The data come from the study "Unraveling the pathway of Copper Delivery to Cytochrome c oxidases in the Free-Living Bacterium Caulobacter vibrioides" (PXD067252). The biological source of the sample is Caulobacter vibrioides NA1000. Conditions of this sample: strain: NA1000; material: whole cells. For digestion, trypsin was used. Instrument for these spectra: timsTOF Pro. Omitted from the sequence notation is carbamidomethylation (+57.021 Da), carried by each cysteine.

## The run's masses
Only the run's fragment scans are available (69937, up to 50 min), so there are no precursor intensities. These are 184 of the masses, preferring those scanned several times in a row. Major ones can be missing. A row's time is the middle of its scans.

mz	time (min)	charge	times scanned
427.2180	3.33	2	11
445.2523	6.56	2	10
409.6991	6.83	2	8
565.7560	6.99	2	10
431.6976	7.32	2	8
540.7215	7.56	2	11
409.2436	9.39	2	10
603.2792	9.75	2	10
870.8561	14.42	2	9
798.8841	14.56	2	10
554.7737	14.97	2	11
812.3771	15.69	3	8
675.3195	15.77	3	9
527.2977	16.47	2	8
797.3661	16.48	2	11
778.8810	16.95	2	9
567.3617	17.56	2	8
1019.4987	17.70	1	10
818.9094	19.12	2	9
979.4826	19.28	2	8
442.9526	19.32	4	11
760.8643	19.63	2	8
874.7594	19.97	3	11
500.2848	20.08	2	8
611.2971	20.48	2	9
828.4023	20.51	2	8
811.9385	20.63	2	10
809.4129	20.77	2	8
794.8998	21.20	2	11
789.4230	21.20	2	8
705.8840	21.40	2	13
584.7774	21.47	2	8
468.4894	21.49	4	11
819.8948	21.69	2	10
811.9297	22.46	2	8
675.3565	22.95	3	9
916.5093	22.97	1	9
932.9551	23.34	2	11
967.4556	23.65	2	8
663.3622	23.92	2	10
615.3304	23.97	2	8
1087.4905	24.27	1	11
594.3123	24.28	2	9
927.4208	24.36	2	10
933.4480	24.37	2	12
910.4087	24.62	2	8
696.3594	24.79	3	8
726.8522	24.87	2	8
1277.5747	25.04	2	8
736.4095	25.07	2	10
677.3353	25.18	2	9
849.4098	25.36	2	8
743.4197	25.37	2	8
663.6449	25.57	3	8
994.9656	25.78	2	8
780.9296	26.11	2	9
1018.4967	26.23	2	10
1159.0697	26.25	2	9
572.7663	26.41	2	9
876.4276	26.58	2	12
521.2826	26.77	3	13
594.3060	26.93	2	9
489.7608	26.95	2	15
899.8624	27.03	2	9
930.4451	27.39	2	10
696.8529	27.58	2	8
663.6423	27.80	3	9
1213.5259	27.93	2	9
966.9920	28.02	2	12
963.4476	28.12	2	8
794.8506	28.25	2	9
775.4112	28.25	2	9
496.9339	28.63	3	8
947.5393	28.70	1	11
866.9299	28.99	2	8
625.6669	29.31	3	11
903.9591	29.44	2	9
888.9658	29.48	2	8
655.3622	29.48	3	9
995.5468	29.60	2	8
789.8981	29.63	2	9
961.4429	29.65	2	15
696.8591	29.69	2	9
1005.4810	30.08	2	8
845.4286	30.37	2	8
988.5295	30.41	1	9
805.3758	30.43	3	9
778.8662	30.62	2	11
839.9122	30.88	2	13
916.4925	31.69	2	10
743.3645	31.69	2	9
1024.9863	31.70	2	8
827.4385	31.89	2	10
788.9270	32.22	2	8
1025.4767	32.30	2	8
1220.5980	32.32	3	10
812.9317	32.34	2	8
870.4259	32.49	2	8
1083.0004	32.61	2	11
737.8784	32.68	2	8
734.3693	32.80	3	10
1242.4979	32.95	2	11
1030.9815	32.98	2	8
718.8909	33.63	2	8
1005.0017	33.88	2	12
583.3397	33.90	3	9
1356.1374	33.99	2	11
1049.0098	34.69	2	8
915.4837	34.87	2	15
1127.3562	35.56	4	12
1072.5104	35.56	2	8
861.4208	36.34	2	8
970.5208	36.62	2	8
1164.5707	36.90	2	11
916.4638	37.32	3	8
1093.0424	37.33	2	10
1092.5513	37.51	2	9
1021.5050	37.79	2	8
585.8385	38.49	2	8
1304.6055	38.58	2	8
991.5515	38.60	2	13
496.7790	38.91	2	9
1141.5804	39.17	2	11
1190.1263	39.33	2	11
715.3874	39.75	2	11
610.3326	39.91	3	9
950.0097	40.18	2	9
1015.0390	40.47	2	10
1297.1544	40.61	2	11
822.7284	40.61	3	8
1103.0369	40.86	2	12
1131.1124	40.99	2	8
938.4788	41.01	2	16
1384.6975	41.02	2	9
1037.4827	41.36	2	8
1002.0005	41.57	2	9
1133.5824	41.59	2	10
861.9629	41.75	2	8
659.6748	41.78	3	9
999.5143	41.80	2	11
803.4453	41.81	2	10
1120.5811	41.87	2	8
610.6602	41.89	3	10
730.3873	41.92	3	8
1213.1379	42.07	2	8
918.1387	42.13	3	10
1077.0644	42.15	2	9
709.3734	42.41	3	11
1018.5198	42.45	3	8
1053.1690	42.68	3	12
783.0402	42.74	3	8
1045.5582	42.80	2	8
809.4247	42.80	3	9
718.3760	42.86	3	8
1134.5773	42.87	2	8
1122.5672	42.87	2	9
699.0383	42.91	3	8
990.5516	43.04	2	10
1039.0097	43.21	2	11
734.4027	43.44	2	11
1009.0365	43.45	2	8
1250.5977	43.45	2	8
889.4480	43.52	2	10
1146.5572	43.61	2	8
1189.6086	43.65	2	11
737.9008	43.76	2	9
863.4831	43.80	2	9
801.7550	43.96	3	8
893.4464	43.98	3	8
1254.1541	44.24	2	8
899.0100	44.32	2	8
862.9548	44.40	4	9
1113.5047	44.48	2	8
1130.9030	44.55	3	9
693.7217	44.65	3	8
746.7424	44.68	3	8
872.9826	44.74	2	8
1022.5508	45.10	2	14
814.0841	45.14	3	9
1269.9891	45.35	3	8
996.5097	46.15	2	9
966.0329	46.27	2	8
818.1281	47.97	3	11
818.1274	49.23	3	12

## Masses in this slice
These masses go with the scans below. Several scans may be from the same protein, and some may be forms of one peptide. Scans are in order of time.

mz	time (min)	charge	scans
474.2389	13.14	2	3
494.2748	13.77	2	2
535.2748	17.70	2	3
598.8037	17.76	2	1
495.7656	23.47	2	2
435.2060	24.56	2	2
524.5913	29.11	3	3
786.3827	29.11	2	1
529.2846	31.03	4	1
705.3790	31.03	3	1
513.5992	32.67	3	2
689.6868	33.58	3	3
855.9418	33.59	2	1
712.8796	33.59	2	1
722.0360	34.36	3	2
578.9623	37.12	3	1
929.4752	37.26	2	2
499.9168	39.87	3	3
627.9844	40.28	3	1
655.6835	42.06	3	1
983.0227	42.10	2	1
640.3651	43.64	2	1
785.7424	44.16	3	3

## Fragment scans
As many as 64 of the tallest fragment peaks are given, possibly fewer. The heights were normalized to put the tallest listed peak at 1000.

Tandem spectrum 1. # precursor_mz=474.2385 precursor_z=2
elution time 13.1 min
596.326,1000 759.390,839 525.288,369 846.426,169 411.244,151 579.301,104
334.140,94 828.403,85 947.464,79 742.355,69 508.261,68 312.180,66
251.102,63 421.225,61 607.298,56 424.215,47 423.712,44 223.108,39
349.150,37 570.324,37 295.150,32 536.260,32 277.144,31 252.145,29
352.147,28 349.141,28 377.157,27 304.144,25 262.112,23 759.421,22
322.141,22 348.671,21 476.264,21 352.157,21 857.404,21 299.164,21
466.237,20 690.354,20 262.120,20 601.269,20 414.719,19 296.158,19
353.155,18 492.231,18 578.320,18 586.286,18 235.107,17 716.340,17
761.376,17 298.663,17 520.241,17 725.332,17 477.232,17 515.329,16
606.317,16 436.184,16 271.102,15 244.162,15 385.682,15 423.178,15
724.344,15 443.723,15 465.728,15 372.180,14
Top hit: TSYANVHR
ID confidence: secure
Other candidates: nothing close
Protein: Cysteine desulfurase (CCNA_01936, A0A0H3CAQ0)
What each peak is: {"SY-CO internal": 223.108, "YA internal": 235.107, "SY internal": 251.102, "y2-NH3": 295.150, "y5^2": 298.663, "y2": 312.180, "SYA internal": 322.141, "b3-H2O": 334.140, "YAN internal": 349.150, "b3": 352.147, "y3": 411.244, "y7^2": 423.712, "y7^2 M+1": 424.215, "SYAN internal": 436.184, "prec-NH3^2": 465.728, "y4-NH3": 508.261, "y4": 525.288, "y5-NH3": 579.301, "y5": 596.326, "y6-NH3": 742.355, "y6": 759.390, "y7-H2O": 828.403, "y7": 846.426, "prec": 947.464}

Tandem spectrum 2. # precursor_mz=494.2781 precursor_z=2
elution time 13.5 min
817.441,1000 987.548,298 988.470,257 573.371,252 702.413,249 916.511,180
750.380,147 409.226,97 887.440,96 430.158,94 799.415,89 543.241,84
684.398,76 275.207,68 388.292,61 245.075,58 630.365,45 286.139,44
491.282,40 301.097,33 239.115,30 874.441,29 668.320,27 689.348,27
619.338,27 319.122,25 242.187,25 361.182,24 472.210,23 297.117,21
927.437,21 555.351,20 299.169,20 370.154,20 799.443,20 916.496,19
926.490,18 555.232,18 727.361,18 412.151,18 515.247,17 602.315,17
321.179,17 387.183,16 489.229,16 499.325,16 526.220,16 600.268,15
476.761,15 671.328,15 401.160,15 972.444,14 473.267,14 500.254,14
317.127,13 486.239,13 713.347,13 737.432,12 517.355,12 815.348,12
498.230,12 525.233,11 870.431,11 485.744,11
Top hit: AVDEGQLKK
ID confidence: secure
Other candidates: nothing close
Protein: TetR family transcriptional regulator (CCNA_00769, A0A0H3C4K4)
What each peak is: {"LK internal": 242.187, "DE internal": 245.075, "y2": 275.207, "b3": 286.139, "GQL internal": 299.169, "y3": 388.292, "y7^2": 409.226, "DEGQ internal": 430.158, "b5": 472.210, "y4-NH3": 499.325, "y5": 573.371, "b6": 600.268, "y6-H2O": 684.398, "y6": 702.413, "b7": 713.347, "y7-H2O": 799.443, "y7": 817.441, "y8": 916.511, "prec": 987.548}

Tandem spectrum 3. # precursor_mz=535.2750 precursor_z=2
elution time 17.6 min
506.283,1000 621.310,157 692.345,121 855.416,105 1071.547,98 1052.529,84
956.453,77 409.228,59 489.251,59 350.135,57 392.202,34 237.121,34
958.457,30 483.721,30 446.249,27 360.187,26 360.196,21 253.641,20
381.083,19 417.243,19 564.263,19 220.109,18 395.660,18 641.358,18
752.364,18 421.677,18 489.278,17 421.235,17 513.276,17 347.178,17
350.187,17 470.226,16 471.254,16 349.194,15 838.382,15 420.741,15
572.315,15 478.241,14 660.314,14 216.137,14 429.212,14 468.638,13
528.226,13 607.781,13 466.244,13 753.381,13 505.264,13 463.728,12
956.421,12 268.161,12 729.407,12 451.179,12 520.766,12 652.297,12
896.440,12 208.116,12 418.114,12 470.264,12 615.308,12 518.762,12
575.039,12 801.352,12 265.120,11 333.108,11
Top hit: ITYADPPHR
ID confidence: secure
Other candidates: nothing close
Protein: Cysteine desulfurase (CCNA_01936, A0A0H3CAQ0)
What each peak is: {"y4^2": 253.641, "YAD internal": 350.135, "b3-H2O": 360.196, "y3-NH3": 392.202, "y3": 409.228, "TYAD internal": 451.179, "y8-NH3^2": 470.226, "y4-NH3": 489.251, "y4": 506.283, "b5": 564.263, "y5": 621.310, "y6": 692.345, "y7-NH3": 838.382, "y7": 855.416, "y8": 956.453}

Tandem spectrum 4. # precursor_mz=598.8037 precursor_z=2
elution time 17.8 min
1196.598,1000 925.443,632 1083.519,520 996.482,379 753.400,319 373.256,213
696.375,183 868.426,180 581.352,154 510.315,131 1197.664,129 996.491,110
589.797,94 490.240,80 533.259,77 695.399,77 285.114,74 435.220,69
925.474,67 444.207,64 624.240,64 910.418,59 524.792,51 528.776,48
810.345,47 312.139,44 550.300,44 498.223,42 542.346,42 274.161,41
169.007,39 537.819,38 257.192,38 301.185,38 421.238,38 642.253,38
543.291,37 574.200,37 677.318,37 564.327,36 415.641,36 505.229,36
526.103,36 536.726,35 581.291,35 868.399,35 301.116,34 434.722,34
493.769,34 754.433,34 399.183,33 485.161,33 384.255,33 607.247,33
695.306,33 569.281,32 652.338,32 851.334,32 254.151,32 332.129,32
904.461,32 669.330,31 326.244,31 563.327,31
Top hit: LSAGDGDAHVVR
ID confidence: secure
Other candidates: nothing close
Protein: Ribonuclease D (CCNA_03717, A0A0H3CFR3)
What each peak is: {"b3-H2O": 254.151, "AGDG internal": 301.116, "y3": 373.256, "y8^2": 434.722, "b5": 444.207, "y4": 510.315, "y11-H2O^2": 533.259, "y5-NH3": 564.327, "y5": 581.352, "prec-H2O^2": 589.797, "y6": 696.375, "y7": 753.400, "y8": 868.426, "y9": 925.443, "y10": 996.482, "y11": 1083.519, "prec": 1196.598}

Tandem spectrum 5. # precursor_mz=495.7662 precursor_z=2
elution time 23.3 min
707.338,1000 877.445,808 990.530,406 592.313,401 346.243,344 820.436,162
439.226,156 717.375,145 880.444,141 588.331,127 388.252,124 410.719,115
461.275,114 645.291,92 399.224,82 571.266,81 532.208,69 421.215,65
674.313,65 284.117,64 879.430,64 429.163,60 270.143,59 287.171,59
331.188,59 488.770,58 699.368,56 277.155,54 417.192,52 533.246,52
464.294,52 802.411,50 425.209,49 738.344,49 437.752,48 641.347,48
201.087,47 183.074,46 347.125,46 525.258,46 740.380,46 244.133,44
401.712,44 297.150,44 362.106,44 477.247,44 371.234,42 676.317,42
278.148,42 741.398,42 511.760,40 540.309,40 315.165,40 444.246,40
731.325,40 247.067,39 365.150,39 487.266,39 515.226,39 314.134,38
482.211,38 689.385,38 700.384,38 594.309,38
Top hit: LGIDMDKAK
ID confidence: secure
Other candidates: nothing close
Protein: Outer membrane protein (CCNA_01956, A0A0H3C8M2)
What each peak is: {"DKA internal": 315.165, "y3": 346.243, "b4": 399.224, "y7-H2O^2": 401.712, "y7^2": 410.719, "y8^2": 439.226, "y4-NH3": 444.246, "y4": 461.275, "y5": 592.313, "b6": 645.291, "y6": 707.338, "y7-H2O": 802.411, "y8": 877.445, "prec": 990.530}

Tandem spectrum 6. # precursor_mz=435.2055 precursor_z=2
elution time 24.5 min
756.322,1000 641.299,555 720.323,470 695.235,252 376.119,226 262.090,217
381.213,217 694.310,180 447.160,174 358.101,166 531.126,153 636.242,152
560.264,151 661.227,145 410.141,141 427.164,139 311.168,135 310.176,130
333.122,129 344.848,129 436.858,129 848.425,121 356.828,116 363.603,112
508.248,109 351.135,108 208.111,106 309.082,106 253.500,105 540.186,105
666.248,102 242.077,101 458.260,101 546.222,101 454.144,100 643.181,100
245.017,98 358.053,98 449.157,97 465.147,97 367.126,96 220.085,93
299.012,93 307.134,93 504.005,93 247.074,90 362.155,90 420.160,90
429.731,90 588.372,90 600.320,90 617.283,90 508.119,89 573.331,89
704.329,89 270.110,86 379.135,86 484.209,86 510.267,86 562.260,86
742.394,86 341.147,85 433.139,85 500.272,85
Top hit: LDMEAYK
ID confidence: probable
Other candidates: nothing close
Protein: Cysteine desulfurase (CCNA_01936, A0A0H3CAQ0)
What each peak is: {"y2": 310.176, "DME internal": 376.119, "y3": 381.213, "y5": 641.299, "y6": 756.322}

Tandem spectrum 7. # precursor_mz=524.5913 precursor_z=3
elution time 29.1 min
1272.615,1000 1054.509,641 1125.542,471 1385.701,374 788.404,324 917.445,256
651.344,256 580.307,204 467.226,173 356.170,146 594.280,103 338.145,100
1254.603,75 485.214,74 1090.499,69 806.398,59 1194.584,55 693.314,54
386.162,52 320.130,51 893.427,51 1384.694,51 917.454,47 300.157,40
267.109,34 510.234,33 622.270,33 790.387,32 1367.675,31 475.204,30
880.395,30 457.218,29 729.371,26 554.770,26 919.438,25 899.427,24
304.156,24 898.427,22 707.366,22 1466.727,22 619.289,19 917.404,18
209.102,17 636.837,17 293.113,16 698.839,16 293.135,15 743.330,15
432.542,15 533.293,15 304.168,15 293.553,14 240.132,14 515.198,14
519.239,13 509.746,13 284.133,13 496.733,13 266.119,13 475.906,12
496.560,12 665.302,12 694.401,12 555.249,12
Top hit: DAIFAHEHALYER
ID confidence: secure
Other candidates: nothing close
Protein: Cysteine desulfurase (CCNA_01936, A0A0H3CAQ0)
What each peak is: {"AH internal": 209.102, "HE internal": 267.109, "YE internal": 293.113, "b3": 300.157, "y2": 304.156, "AHE internal": 338.145, "FAH internal": 356.170, "y3": 467.226, "AHEH internal": 475.204, "FAHE internal": 485.214, "b9^2": 496.733, "y8-NH3^2": 519.239, "y9-NH3^2": 554.770, "y4": 580.307, "y5": 651.344, "y6": 788.404, "y7-H2O": 899.427, "y7": 917.445, "y8": 1054.509, "y9": 1125.542, "y10-H2O": 1254.603, "y10": 1272.615, "y11-H2O": 1367.675, "y11": 1385.701}

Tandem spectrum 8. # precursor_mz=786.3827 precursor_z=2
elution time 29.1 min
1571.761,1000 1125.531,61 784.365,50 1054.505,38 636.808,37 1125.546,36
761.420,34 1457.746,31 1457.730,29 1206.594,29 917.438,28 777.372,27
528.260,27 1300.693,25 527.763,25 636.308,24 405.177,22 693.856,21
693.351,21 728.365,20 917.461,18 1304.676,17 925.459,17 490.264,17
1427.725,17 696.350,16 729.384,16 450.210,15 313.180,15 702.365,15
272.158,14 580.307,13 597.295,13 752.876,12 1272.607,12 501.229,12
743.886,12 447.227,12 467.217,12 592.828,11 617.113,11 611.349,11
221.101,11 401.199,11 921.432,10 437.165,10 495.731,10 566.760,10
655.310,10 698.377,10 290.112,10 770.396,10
Same neutral mass as scan 7, in a different charge state and at about the same time. Shared peaks include that scan's y3, y4, y7, y8, y9 and y10.
Top hit: DAIFAHEHALYER
ID confidence: secure
Other candidates: nothing close
Protein: Cysteine desulfurase (CCNA_01936, A0A0H3CAQ0)
What each peak is: {"a3": 272.158, "b4": 447.227, "y3": 467.217, "y8^2": 527.763, "y8^2 M+1": 528.260, "y4": 580.307, "y10^2": 636.808, "b6": 655.310, "y11^2": 693.351, "y11^2 M+1": 693.856, "y6-H2O": 770.396, "prec-H2O^2": 777.372, "b7": 784.365, "y7": 917.438, "b8": 921.432, "y8": 1054.505, "y9": 1125.546, "y10": 1272.607, "prec": 1571.761}

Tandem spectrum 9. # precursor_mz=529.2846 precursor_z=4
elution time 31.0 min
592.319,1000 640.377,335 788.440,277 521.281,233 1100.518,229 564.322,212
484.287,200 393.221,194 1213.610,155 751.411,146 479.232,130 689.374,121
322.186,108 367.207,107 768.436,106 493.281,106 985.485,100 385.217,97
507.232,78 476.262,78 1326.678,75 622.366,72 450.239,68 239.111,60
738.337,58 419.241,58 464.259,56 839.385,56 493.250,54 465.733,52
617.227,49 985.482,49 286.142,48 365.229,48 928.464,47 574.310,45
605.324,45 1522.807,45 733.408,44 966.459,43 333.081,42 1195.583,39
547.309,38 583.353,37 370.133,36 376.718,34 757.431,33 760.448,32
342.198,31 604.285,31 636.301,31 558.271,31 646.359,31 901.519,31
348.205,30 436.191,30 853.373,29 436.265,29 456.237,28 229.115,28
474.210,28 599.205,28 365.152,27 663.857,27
Top hit: LAHAAGAPVLLDGCQGVVHTK
ID confidence: secure
Other candidates: nothing close
Protein: Cysteine desulfurase (CCNA_01936, A0A0H3CAQ0)
What each peak is: {"HT internal": 239.111, "b3": 322.186, "a4": 365.229, "y3-H2O": 367.207, "y3": 385.217, "b4": 393.221, "a5": 436.265, "b5": 464.259, "y4": 484.287, "y9^2": 493.250, "b6": 521.281, "a7": 564.322, "b7-H2O": 574.310, "y5": 583.353, "b7": 592.319, "y6-H2O": 622.366, "y6": 640.377, "b8": 689.374, "y7-NH3": 751.411, "a9": 760.448, "y7": 768.436, "b9": 788.440, "b10": 901.519, "y8": 928.464, "y9": 985.485, "y10": 1100.518, "y11-H2O": 1195.583, "y11": 1213.610, "y12": 1326.678, "y14": 1522.807}

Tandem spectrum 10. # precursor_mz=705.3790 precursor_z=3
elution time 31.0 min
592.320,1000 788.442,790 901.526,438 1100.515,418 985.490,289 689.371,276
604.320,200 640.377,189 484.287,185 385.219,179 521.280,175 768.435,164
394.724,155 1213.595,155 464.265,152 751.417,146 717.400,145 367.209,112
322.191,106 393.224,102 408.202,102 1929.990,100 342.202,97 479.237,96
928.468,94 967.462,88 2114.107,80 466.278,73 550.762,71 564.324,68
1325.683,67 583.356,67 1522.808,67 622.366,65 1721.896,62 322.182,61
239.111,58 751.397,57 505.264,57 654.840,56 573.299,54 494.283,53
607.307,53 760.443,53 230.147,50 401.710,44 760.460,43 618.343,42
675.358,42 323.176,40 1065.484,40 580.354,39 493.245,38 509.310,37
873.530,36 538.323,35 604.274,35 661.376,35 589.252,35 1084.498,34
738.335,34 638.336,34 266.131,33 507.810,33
Same neutral mass as scan 9, in a different charge state and at about the same time. The peaks in common include that scan's y6, y7, y8, y9, y9^2, y10, y11 and y14.
Top hit: LAHAAGAPVLLDGCQGVVHTK
ID confidence: secure
Other candidates: nothing close
Protein: Cysteine desulfurase (CCNA_01936, A0A0H3CAQ0)
What each peak is: {"y2-H2O": 230.147, "b3": 322.191, "LLD internal": 342.202, "y3-H2O": 367.209, "y3": 385.219, "b4": 393.224, "b9^2": 394.724, "b5": 464.265, "y4-H2O": 466.278, "y4": 484.287, "y9^2": 493.245, "b11^2": 507.810, "b6": 521.280, "PVLLD internal": 538.323, "y10^2": 550.762, "a7": 564.324, "y5": 583.356, "b7": 592.320, "y11^2": 607.307, "y6-H2O": 622.366, "y6": 640.377, "y12-H2O^2": 654.840, "a8": 661.376, "b8": 689.371, "y7-NH3": 751.417, "a9": 760.443, "y7": 768.435, "b9": 788.442, "a10": 873.530, "b10": 901.526, "y8": 928.468, "y9": 985.490, "y10": 1100.515, "y11": 1213.595, "y14": 1522.808, "y17": 1721.896, "y19": 1929.990, "prec": 2114.107}

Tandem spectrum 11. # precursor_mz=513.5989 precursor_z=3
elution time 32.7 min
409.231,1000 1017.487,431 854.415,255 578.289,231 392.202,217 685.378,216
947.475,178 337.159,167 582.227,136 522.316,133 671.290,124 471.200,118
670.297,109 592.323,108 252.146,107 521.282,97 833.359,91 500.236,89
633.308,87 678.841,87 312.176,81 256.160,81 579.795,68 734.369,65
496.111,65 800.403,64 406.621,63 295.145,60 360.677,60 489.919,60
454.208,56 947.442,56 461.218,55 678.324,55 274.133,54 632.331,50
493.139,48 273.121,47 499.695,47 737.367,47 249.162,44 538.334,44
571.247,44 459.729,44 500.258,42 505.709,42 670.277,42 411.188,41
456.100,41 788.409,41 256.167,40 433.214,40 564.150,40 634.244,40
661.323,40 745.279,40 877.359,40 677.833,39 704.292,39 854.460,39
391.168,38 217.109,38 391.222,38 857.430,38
Top hit: ALAQHAFDYLPHR
ID confidence: secure
Other candidates: nothing close
Protein: Ribonuclease D (CCNA_03717, A0A0H3CFR3)
What each peak is: {"b3": 256.167, "y2": 312.176, "AQH internal": 337.159, "y3-H2O": 391.222, "y3-NH3": 392.202, "y3": 409.231, "HAFD internal": 471.200, "y12^3": 489.919, "b9-H2O^2": 500.236, "b5": 521.282, "y4": 522.316, "y9^2": 578.289, "b6": 592.323, "y10-H2O^2": 633.308, "y11^2": 677.833, "y5": 685.378, "y12^2": 734.369, "y6": 800.403, "b8": 854.415, "y7": 947.475, "b9": 1017.487}

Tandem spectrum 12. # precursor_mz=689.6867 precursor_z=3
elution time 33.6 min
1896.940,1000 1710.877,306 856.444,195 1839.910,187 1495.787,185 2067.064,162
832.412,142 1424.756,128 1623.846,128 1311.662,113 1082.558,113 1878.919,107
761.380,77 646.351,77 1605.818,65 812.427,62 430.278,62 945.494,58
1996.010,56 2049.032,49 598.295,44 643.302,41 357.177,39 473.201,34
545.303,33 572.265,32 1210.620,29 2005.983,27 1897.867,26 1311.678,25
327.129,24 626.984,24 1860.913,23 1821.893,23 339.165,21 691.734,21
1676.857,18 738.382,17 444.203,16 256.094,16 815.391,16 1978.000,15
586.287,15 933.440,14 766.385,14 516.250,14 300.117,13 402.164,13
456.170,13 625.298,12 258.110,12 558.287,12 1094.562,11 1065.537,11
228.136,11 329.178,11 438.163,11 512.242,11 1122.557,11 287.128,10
Top hit: AVGESQAITQHLADTDALAR
ID confidence: secure
Other candidates: nothing close
Protein: Outer membrane protein (CCNA_01956, A0A0H3C8M2)
What each peak is: {"b3": 228.136, "b4-H2O": 339.165, "b4": 357.177, "GESQ internal": 402.164, "y4": 430.278, "b5": 444.203, "y5": 545.303, "b6": 572.265, "b7-H2O": 625.298, "b7": 643.302, "y6": 646.351, "b8-H2O": 738.382, "y7": 761.380, "y15^2": 812.427, "y8-NH3": 815.391, "y8": 832.412, "y9": 945.494, "y10-NH3": 1065.537, "y10": 1082.558, "a11": 1094.562, "b11": 1122.557, "y11": 1210.620, "y12": 1311.662, "y13": 1424.756, "y14": 1495.787, "y15-H2O": 1605.818, "y15": 1623.846, "y16": 1710.877, "b18": 1821.893, "y17": 1839.910, "y18-H2O": 1878.919, "y18": 1896.940, "y19-H2O": 1978.000, "y19": 1996.010}

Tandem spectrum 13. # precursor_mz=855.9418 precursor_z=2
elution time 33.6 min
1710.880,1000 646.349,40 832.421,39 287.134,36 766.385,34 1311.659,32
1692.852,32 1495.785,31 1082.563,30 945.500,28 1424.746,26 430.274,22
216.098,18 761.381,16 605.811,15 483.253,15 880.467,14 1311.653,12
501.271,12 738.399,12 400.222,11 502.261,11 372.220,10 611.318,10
Against scan 12, the neutral mass is about 356.17 Da lighter. Shared peaks include that scan's y6, y7, y8, y9, y10, y12, y13 and y14. Moved by the same mass: scan 12's b6 to 216.098 (b2 here), b7 to 287.134 (b3 here), b11 to 766.385 (b7 here).
Top hit: SQAITQHLADTDALAR
ID confidence: secure
Other candidates: nothing close
Protein: Outer membrane protein (CCNA_01956, A0A0H3C8M2)
What each peak is: {"b2": 216.098, "b3": 287.134, "b4": 400.222, "y4": 430.274, "b5-H2O": 483.253, "b5": 501.271, "y11^2": 605.811, "b6-H2O": 611.318, "y6": 646.349, "y7": 761.381, "b7": 766.385, "y8": 832.421, "y9": 945.500, "y10": 1082.563, "y12": 1311.659, "y13": 1424.746, "y14": 1495.785, "prec": 1710.880}

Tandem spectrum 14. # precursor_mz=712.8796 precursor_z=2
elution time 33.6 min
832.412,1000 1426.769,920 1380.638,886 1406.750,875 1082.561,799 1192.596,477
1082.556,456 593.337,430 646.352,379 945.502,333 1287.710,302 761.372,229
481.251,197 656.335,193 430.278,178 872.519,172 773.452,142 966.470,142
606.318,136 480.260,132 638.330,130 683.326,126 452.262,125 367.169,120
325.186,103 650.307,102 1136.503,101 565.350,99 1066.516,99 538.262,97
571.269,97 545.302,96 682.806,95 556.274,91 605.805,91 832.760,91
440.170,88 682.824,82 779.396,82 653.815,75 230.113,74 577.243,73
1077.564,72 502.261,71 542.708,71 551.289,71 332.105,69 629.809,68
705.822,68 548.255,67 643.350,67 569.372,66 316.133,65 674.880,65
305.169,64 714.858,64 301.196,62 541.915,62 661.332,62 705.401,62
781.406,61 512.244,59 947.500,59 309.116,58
Compared with scan 13, this peptide measures about 286.12 Da lighter. The peaks in common include scan 13's y4, y6, y7, y8, y9, y10 and y11^2. Moved by the same mass: that scan's b7 to 480.260 (b4 here).
Top hit: ITQHLADTDALAR
ID confidence: secure
Other candidates: nothing close
Protein: Outer membrane protein (CCNA_01956, A0A0H3C8M2)
What each peak is: {"b3-H2O": 325.186, "DTD internal": 332.105, "TQH internal": 367.169, "y4": 430.278, "a4": 452.262, "b4": 480.260, "y5": 545.302, "b5": 593.337, "y11^2": 605.805, "y6": 646.352, "y12^2": 656.335, "y7": 761.372, "b7": 779.396, "y8": 832.412, "y9": 945.502, "b10": 1066.516, "y10": 1082.561, "y11-H2O": 1192.596}

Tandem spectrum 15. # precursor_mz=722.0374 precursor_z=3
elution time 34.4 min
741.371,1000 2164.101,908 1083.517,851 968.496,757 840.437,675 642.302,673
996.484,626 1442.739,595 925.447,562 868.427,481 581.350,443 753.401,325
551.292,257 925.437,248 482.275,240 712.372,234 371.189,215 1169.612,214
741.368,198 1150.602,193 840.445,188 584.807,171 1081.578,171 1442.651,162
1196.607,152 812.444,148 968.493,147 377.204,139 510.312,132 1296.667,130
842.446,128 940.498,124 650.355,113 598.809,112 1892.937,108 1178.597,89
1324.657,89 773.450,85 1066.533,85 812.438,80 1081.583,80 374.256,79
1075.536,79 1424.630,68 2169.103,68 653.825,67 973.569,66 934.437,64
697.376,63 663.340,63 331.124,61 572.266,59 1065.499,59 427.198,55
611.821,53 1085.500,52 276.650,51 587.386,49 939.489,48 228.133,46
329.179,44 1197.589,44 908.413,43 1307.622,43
Against scan 4, the neutral mass is about 967.50 Da heavier. Shared peaks include that scan's y4, y5, y7, y8, y9, y10 and y11.
Top hit: RDPLCVVQLSAGDGDAHVVR
ID confidence: secure
Other candidates: nothing close
Protein: Ribonuclease D (CCNA_03717, A0A0H3CFR3)
What each peak is: {"VQ internal": 228.133, "QLS internal": 329.179, "SAGD internal": 331.124, "b6^2": 371.189, "y7^2": 377.204, "b4": 482.275, "y4": 510.312, "y5": 581.350, "b10^2": 584.807, "y12^2": 598.809, "b11-NH3^2": 611.821, "b5": 642.302, "y13-H2O^2": 653.825, "y14^2": 712.372, "b6": 741.371, "y7": 753.401, "a7": 812.444, "b7": 840.437, "y8": 868.427, "y9-NH3": 908.413, "y9": 925.447, "a8": 940.498, "b8": 968.496, "y10": 996.484, "y11-H2O": 1065.499, "b9": 1081.583, "y11": 1083.517, "b10-H2O": 1150.602, "y12-H2O": 1178.597, "y12": 1196.607, "b12": 1296.667, "y13-NH3": 1307.622, "y13": 1324.657, "prec": 2164.101}

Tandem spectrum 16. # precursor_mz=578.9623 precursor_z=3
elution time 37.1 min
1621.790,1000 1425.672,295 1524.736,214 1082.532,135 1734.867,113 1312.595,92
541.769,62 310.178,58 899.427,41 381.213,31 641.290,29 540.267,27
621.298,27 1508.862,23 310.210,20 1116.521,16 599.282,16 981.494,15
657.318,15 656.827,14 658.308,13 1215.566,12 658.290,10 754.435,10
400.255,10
Compared with scan 6, the neutral mass is about 865.47 Da heavier. Recurring here: that scan's y2, y3 and y5. Shifted by that mass: scan 6's y6 to 1621.790 (y14 here).
Top hit: IPVLDDGRLDMEAYK
ID confidence: secure
Other candidates: nothing close
Protein: Cysteine desulfurase (CCNA_01936, A0A0H3CAQ0)
What each peak is: {"y2": 310.178, "b3": 310.210, "y3": 381.213, "PVLDD internal": 540.267, "y9^2": 541.769, "y10^2": 599.282, "y5": 641.290, "y9": 1082.532, "y11": 1312.595, "y12": 1425.672, "y13": 1524.736, "y14": 1621.790, "prec": 1734.867}

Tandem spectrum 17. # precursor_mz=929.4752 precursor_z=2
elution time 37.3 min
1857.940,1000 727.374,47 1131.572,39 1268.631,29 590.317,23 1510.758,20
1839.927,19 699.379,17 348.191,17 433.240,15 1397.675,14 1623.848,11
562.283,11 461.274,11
Top hit: AYLLEHPEVLMEASQK
ID confidence: probable
Other candidates: nothing close
Protein: Outer membrane protein (CCNA_01956, A0A0H3C8M2)
What each peak is: {"b3": 348.191, "y4": 433.240, "b4": 461.274, "y5": 562.283, "b5": 590.317, "a6": 699.379, "b6": 727.374, "y10": 1131.572, "y11": 1268.631, "y12": 1397.675, "y13": 1510.758, "y14": 1623.848, "prec": 1857.940}

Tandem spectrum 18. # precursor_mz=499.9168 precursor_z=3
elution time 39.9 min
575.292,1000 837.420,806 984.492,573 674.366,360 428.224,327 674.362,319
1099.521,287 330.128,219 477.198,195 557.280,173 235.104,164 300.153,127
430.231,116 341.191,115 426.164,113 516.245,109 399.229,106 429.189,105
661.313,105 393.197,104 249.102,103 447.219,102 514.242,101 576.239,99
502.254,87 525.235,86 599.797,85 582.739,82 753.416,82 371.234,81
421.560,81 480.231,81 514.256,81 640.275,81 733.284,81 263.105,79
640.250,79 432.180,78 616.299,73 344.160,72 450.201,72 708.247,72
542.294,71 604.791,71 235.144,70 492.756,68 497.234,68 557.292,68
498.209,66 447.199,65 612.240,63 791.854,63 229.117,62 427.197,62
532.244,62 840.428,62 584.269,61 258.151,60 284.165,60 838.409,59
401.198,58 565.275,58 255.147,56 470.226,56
Top hit: ALDVDFYVFSGHK
ID confidence: secure
Other candidates: nothing close
Protein: Cysteine desulfurase (CCNA_01936, A0A0H3CAQ0)
What each peak is: {"LD internal": 229.117, "b3": 300.153, "DVD internal": 330.128, "y3": 341.191, "b4": 399.229, "DFY internal": 426.164, "y4": 428.224, "FSGH internal": 429.189, "DVDF internal": 477.198, "y8^2": 492.756, "b5": 514.256, "VDFY internal": 525.235, "y5-H2O": 557.280, "y5": 575.292, "y10^2": 599.797, "b6": 661.313, "y6": 674.362, "y7": 837.420, "y8": 984.492, "y9": 1099.521}

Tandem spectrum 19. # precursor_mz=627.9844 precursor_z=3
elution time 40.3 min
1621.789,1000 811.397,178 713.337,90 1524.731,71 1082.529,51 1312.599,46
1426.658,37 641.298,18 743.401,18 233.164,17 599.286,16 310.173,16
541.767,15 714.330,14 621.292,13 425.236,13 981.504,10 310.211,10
Relative to scan 16, this peptide measures about 147.07 Da heavier. The peaks in common include scan 16's y2, y5, y9, y9^2, y10^2, y11, y13 and y14.
Top hit: FIPVLDDGRLDMEAYK
ID confidence: secure
Other candidates: nothing close
Protein: Cysteine desulfurase (CCNA_01936, A0A0H3CAQ0)
What each peak is: {"a2": 233.164, "y2": 310.173, "IPV internal": 310.211, "PVLD internal": 425.236, "y9^2": 541.767, "y10^2": 599.286, "y5": 641.298, "y12^2": 713.337, "y14^2": 811.397, "y9": 1082.529, "y11": 1312.599, "y13": 1524.731, "y14": 1621.789}

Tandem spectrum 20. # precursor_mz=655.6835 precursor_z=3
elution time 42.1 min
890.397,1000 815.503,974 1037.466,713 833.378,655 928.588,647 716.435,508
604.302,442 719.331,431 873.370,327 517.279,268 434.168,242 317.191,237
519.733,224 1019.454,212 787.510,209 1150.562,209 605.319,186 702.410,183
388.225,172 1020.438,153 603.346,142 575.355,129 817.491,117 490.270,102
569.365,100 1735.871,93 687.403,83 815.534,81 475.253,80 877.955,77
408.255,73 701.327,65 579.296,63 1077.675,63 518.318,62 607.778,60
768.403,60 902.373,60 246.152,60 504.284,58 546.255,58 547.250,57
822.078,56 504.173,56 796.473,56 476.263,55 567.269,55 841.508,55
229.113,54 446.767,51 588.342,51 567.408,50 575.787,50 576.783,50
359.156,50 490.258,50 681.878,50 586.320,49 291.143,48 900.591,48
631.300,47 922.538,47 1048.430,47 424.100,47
Top hit: LVLKDFVIFGNDSEAAAR
ID confidence: secure
Other candidates: nothing close
Protein: Outer membrane protein (CCNA_01956, A0A0H3C8M2)
What each peak is: {"y2": 246.152, "y3": 317.191, "SEAA internal": 359.156, "y4": 388.225, "b7^2": 408.255, "FGND internal": 434.168, "DFVI internal": 475.253, "KDFV internal": 490.270, "LKDF internal": 504.284, "y5": 517.279, "y11-NH3^2": 567.269, "b5": 569.365, "y11^2": 575.787, "y6": 604.302, "y7-H2O": 701.327, "b6": 716.435, "y7": 719.331, "a7": 787.510, "b7": 815.503, "y8": 833.378, "y9-NH3": 873.370, "y9": 890.397, "a8": 900.591, "b8": 928.588, "y10-H2O": 1019.454, "y10-NH3": 1020.438, "y10": 1037.466, "y11": 1150.562, "y16-NH3": 1735.871}

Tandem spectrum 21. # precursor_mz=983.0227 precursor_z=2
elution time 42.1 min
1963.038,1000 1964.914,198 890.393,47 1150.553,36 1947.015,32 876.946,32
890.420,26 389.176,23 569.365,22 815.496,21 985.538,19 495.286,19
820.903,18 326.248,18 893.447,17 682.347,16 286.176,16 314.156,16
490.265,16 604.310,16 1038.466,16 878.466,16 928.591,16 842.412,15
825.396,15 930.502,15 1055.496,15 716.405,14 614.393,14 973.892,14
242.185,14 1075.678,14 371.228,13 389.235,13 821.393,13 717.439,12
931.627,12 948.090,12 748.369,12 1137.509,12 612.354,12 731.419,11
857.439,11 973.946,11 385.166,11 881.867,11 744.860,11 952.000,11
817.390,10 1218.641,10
The same neutral mass as scan 20, in a different charge state and at about the same time. Shared peaks include scan 20's b5, b7, b8, y6, y9 and y11.
Top hit: LVLKDFVIFGNDSEAAAR
ID confidence: probable
Other candidates: nothing close
Protein: Outer membrane protein (CCNA_01956, A0A0H3C8M2)
What each peak is: {"b3": 326.248, "b5": 569.365, "y6": 604.310, "b7": 815.496, "y16^2": 876.946, "y9": 890.393, "b8": 928.591, "y11": 1150.553}

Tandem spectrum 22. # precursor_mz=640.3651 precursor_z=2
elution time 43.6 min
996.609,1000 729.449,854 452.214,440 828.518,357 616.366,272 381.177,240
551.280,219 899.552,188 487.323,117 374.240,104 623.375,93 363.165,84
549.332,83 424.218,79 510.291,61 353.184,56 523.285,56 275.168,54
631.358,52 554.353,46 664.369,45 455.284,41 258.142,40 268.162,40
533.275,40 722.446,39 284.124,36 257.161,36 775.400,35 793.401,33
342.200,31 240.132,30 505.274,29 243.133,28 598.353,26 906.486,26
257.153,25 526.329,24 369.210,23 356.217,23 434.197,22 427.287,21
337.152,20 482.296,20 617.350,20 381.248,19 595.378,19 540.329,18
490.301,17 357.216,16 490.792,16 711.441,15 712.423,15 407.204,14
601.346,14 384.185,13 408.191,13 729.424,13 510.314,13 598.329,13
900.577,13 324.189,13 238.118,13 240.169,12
Top hit: (pyro)-QATPAVLELVQK
ID confidence: secure
Other candidates: nothing close
Protein: Outer membrane protein (CCNA_01956, A0A0H3C8M2)
What each peak is: {"LE internal": 243.133, "y2-H2O": 257.161, "y2-NH3": 258.142, "y2": 275.168, "b3": 284.124, "VLE-H2O internal": 324.189, "VLE internal": 342.200, "a4": 353.184, "LEL internal": 356.217, "y3-NH3": 357.216, "b4-H2O": 363.165, "TPAV internal": 369.210, "y3": 374.240, "b4": 381.177, "PAVL internal": 381.248, "a5": 424.218, "b5-H2O": 434.197, "b5": 452.214, "VLEL internal": 455.284, "y4": 487.323, "y9-NH3^2": 490.301, "PAVLE internal": 510.291, "a6": 523.285, "b6-H2O": 533.275, "y10-H2O^2": 540.329, "y10^2": 549.332, "b6": 551.280, "y5-H2O": 598.353, "y5": 616.366, "PAVLEL internal": 623.375, "prec-H2O^2": 631.358, "b7": 664.369, "y6-H2O": 711.441, "y6-NH3": 712.423, "y6": 729.449, "b8-H2O": 775.400, "b8": 793.401, "y7": 828.518, "y8": 899.552, "b9": 906.486, "y9": 996.609}

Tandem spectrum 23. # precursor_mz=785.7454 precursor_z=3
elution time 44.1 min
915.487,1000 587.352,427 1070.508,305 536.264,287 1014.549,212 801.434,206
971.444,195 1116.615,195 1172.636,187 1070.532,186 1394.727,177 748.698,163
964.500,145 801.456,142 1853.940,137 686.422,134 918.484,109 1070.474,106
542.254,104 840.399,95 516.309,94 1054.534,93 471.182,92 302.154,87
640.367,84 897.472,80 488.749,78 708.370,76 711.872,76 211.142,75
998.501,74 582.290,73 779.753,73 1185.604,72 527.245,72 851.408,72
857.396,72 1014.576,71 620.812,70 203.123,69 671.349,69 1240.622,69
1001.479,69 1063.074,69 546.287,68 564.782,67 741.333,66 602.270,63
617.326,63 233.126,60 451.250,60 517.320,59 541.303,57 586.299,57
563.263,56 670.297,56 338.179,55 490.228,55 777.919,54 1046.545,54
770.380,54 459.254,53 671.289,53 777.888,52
Top hit: MVAVTHMSNVLGTVNDVAEIVR
ID confidence: secure
Other candidates: nothing close
Protein: Cysteine desulfurase (CCNA_01936, A0A0H3CAQ0)
What each peak is: {"a2": 203.123, "b3": 302.154, "y4": 516.309, "b10-NH3^2": 527.245, "y5": 587.352, "b12^2": 620.812, "b13^2": 671.349, "y6": 686.422, "b14-H2O^2": 711.872, "b7": 770.380, "b15^2": 777.888, "prec-H2O^3": 779.753, "y7": 801.456, "b8": 857.396, "y8-H2O": 897.472, "y8": 915.487, "y17-H2O^2": 918.484, "b9": 971.444, "y9": 1014.549, "y20-NH3^2": 1054.534, "y20^2": 1063.074, "b10": 1070.508, "y11": 1172.636, "b12": 1240.622, "y17": 1853.940}

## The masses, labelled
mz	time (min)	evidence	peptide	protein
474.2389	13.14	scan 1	TSYANVHR	Cysteine desulfurase (A0A0H3CAQ0)
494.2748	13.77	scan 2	AVDEGQLKK	TetR family transcriptional regulator (A0A0H3C4K4)
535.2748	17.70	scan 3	ITYADPPHR	Cysteine desulfurase (A0A0H3CAQ0)
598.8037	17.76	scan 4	LSAGDGDAHVVR	Ribonuclease D (A0A0H3CFR3)
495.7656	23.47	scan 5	LGIDMDKAK	Outer membrane protein (A0A0H3C8M2)
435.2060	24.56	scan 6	LDMEAYK	Cysteine desulfurase (A0A0H3CAQ0)
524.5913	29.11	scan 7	DAIFAHEHALYER	Cysteine desulfurase (A0A0H3CAQ0)
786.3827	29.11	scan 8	DAIFAHEHALYER	Cysteine desulfurase (A0A0H3CAQ0)
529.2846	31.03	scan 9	LAHAAGAPVLLDGCQGVVHTK	Cysteine desulfurase (A0A0H3CAQ0)
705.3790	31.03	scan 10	LAHAAGAPVLLDGCQGVVHTK	Cysteine desulfurase (A0A0H3CAQ0)
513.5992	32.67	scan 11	ALAQHAFDYLPHR	Ribonuclease D (A0A0H3CFR3)
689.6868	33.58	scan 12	AVGESQAITQHLADTDALAR	Outer membrane protein (A0A0H3C8M2)
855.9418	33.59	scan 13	SQAITQHLADTDALAR	Outer membrane protein (A0A0H3C8M2)
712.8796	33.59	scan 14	ITQHLADTDALAR	Outer membrane protein (A0A0H3C8M2)
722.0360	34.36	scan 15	RDPLCVVQLSAGDGDAHVVR	Ribonuclease D (A0A0H3CFR3)
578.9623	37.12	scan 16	IPVLDDGRLDMEAYK	Cysteine desulfurase (A0A0H3CAQ0)
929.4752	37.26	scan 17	AYLLEHPEVLMEASQK	Outer membrane protein (A0A0H3C8M2)
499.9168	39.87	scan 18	ALDVDFYVFSGHK	Cysteine desulfurase (A0A0H3CAQ0)
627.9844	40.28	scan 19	FIPVLDDGRLDMEAYK	Cysteine desulfurase (A0A0H3CAQ0)
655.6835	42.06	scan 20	LVLKDFVIFGNDSEAAAR	Outer membrane protein (A0A0H3C8M2)
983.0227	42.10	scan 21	LVLKDFVIFGNDSEAAAR	Outer membrane protein (A0A0H3C8M2)
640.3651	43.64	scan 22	(pyro)-QATPAVLELVQK	Outer membrane protein (A0A0H3C8M2)
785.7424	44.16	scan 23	MVAVTHMSNVLGTVNDVAEIVR	Cysteine desulfurase (A0A0H3CAQ0)

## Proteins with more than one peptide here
- Scans 1, 3, 6, 7, 8, 9, 10, 16, 18, 19 and 23: 9 peptides of Cysteine desulfurase (CCNA_01936, A0A0H3CAQ0). These scans cover residues 53-60, 145-160, 169-211, 216-228, 266-274 and 301-313 of its 408 residues.
- Scans 4, 11 and 15: 3 peptides of Ribonuclease D (CCNA_03717, A0A0H3CFR3). These scans cover residues 34-53 and 176-188 of its 205 residues.
- Scans 5, 12, 13, 14, 17, 20, 21 and 22: 7 peptides of Outer membrane protein (CCNA_01956, A0A0H3C8M2). These scans cover residues 39-54, 108-119, 125-142 and 178-206 of its 246 residues.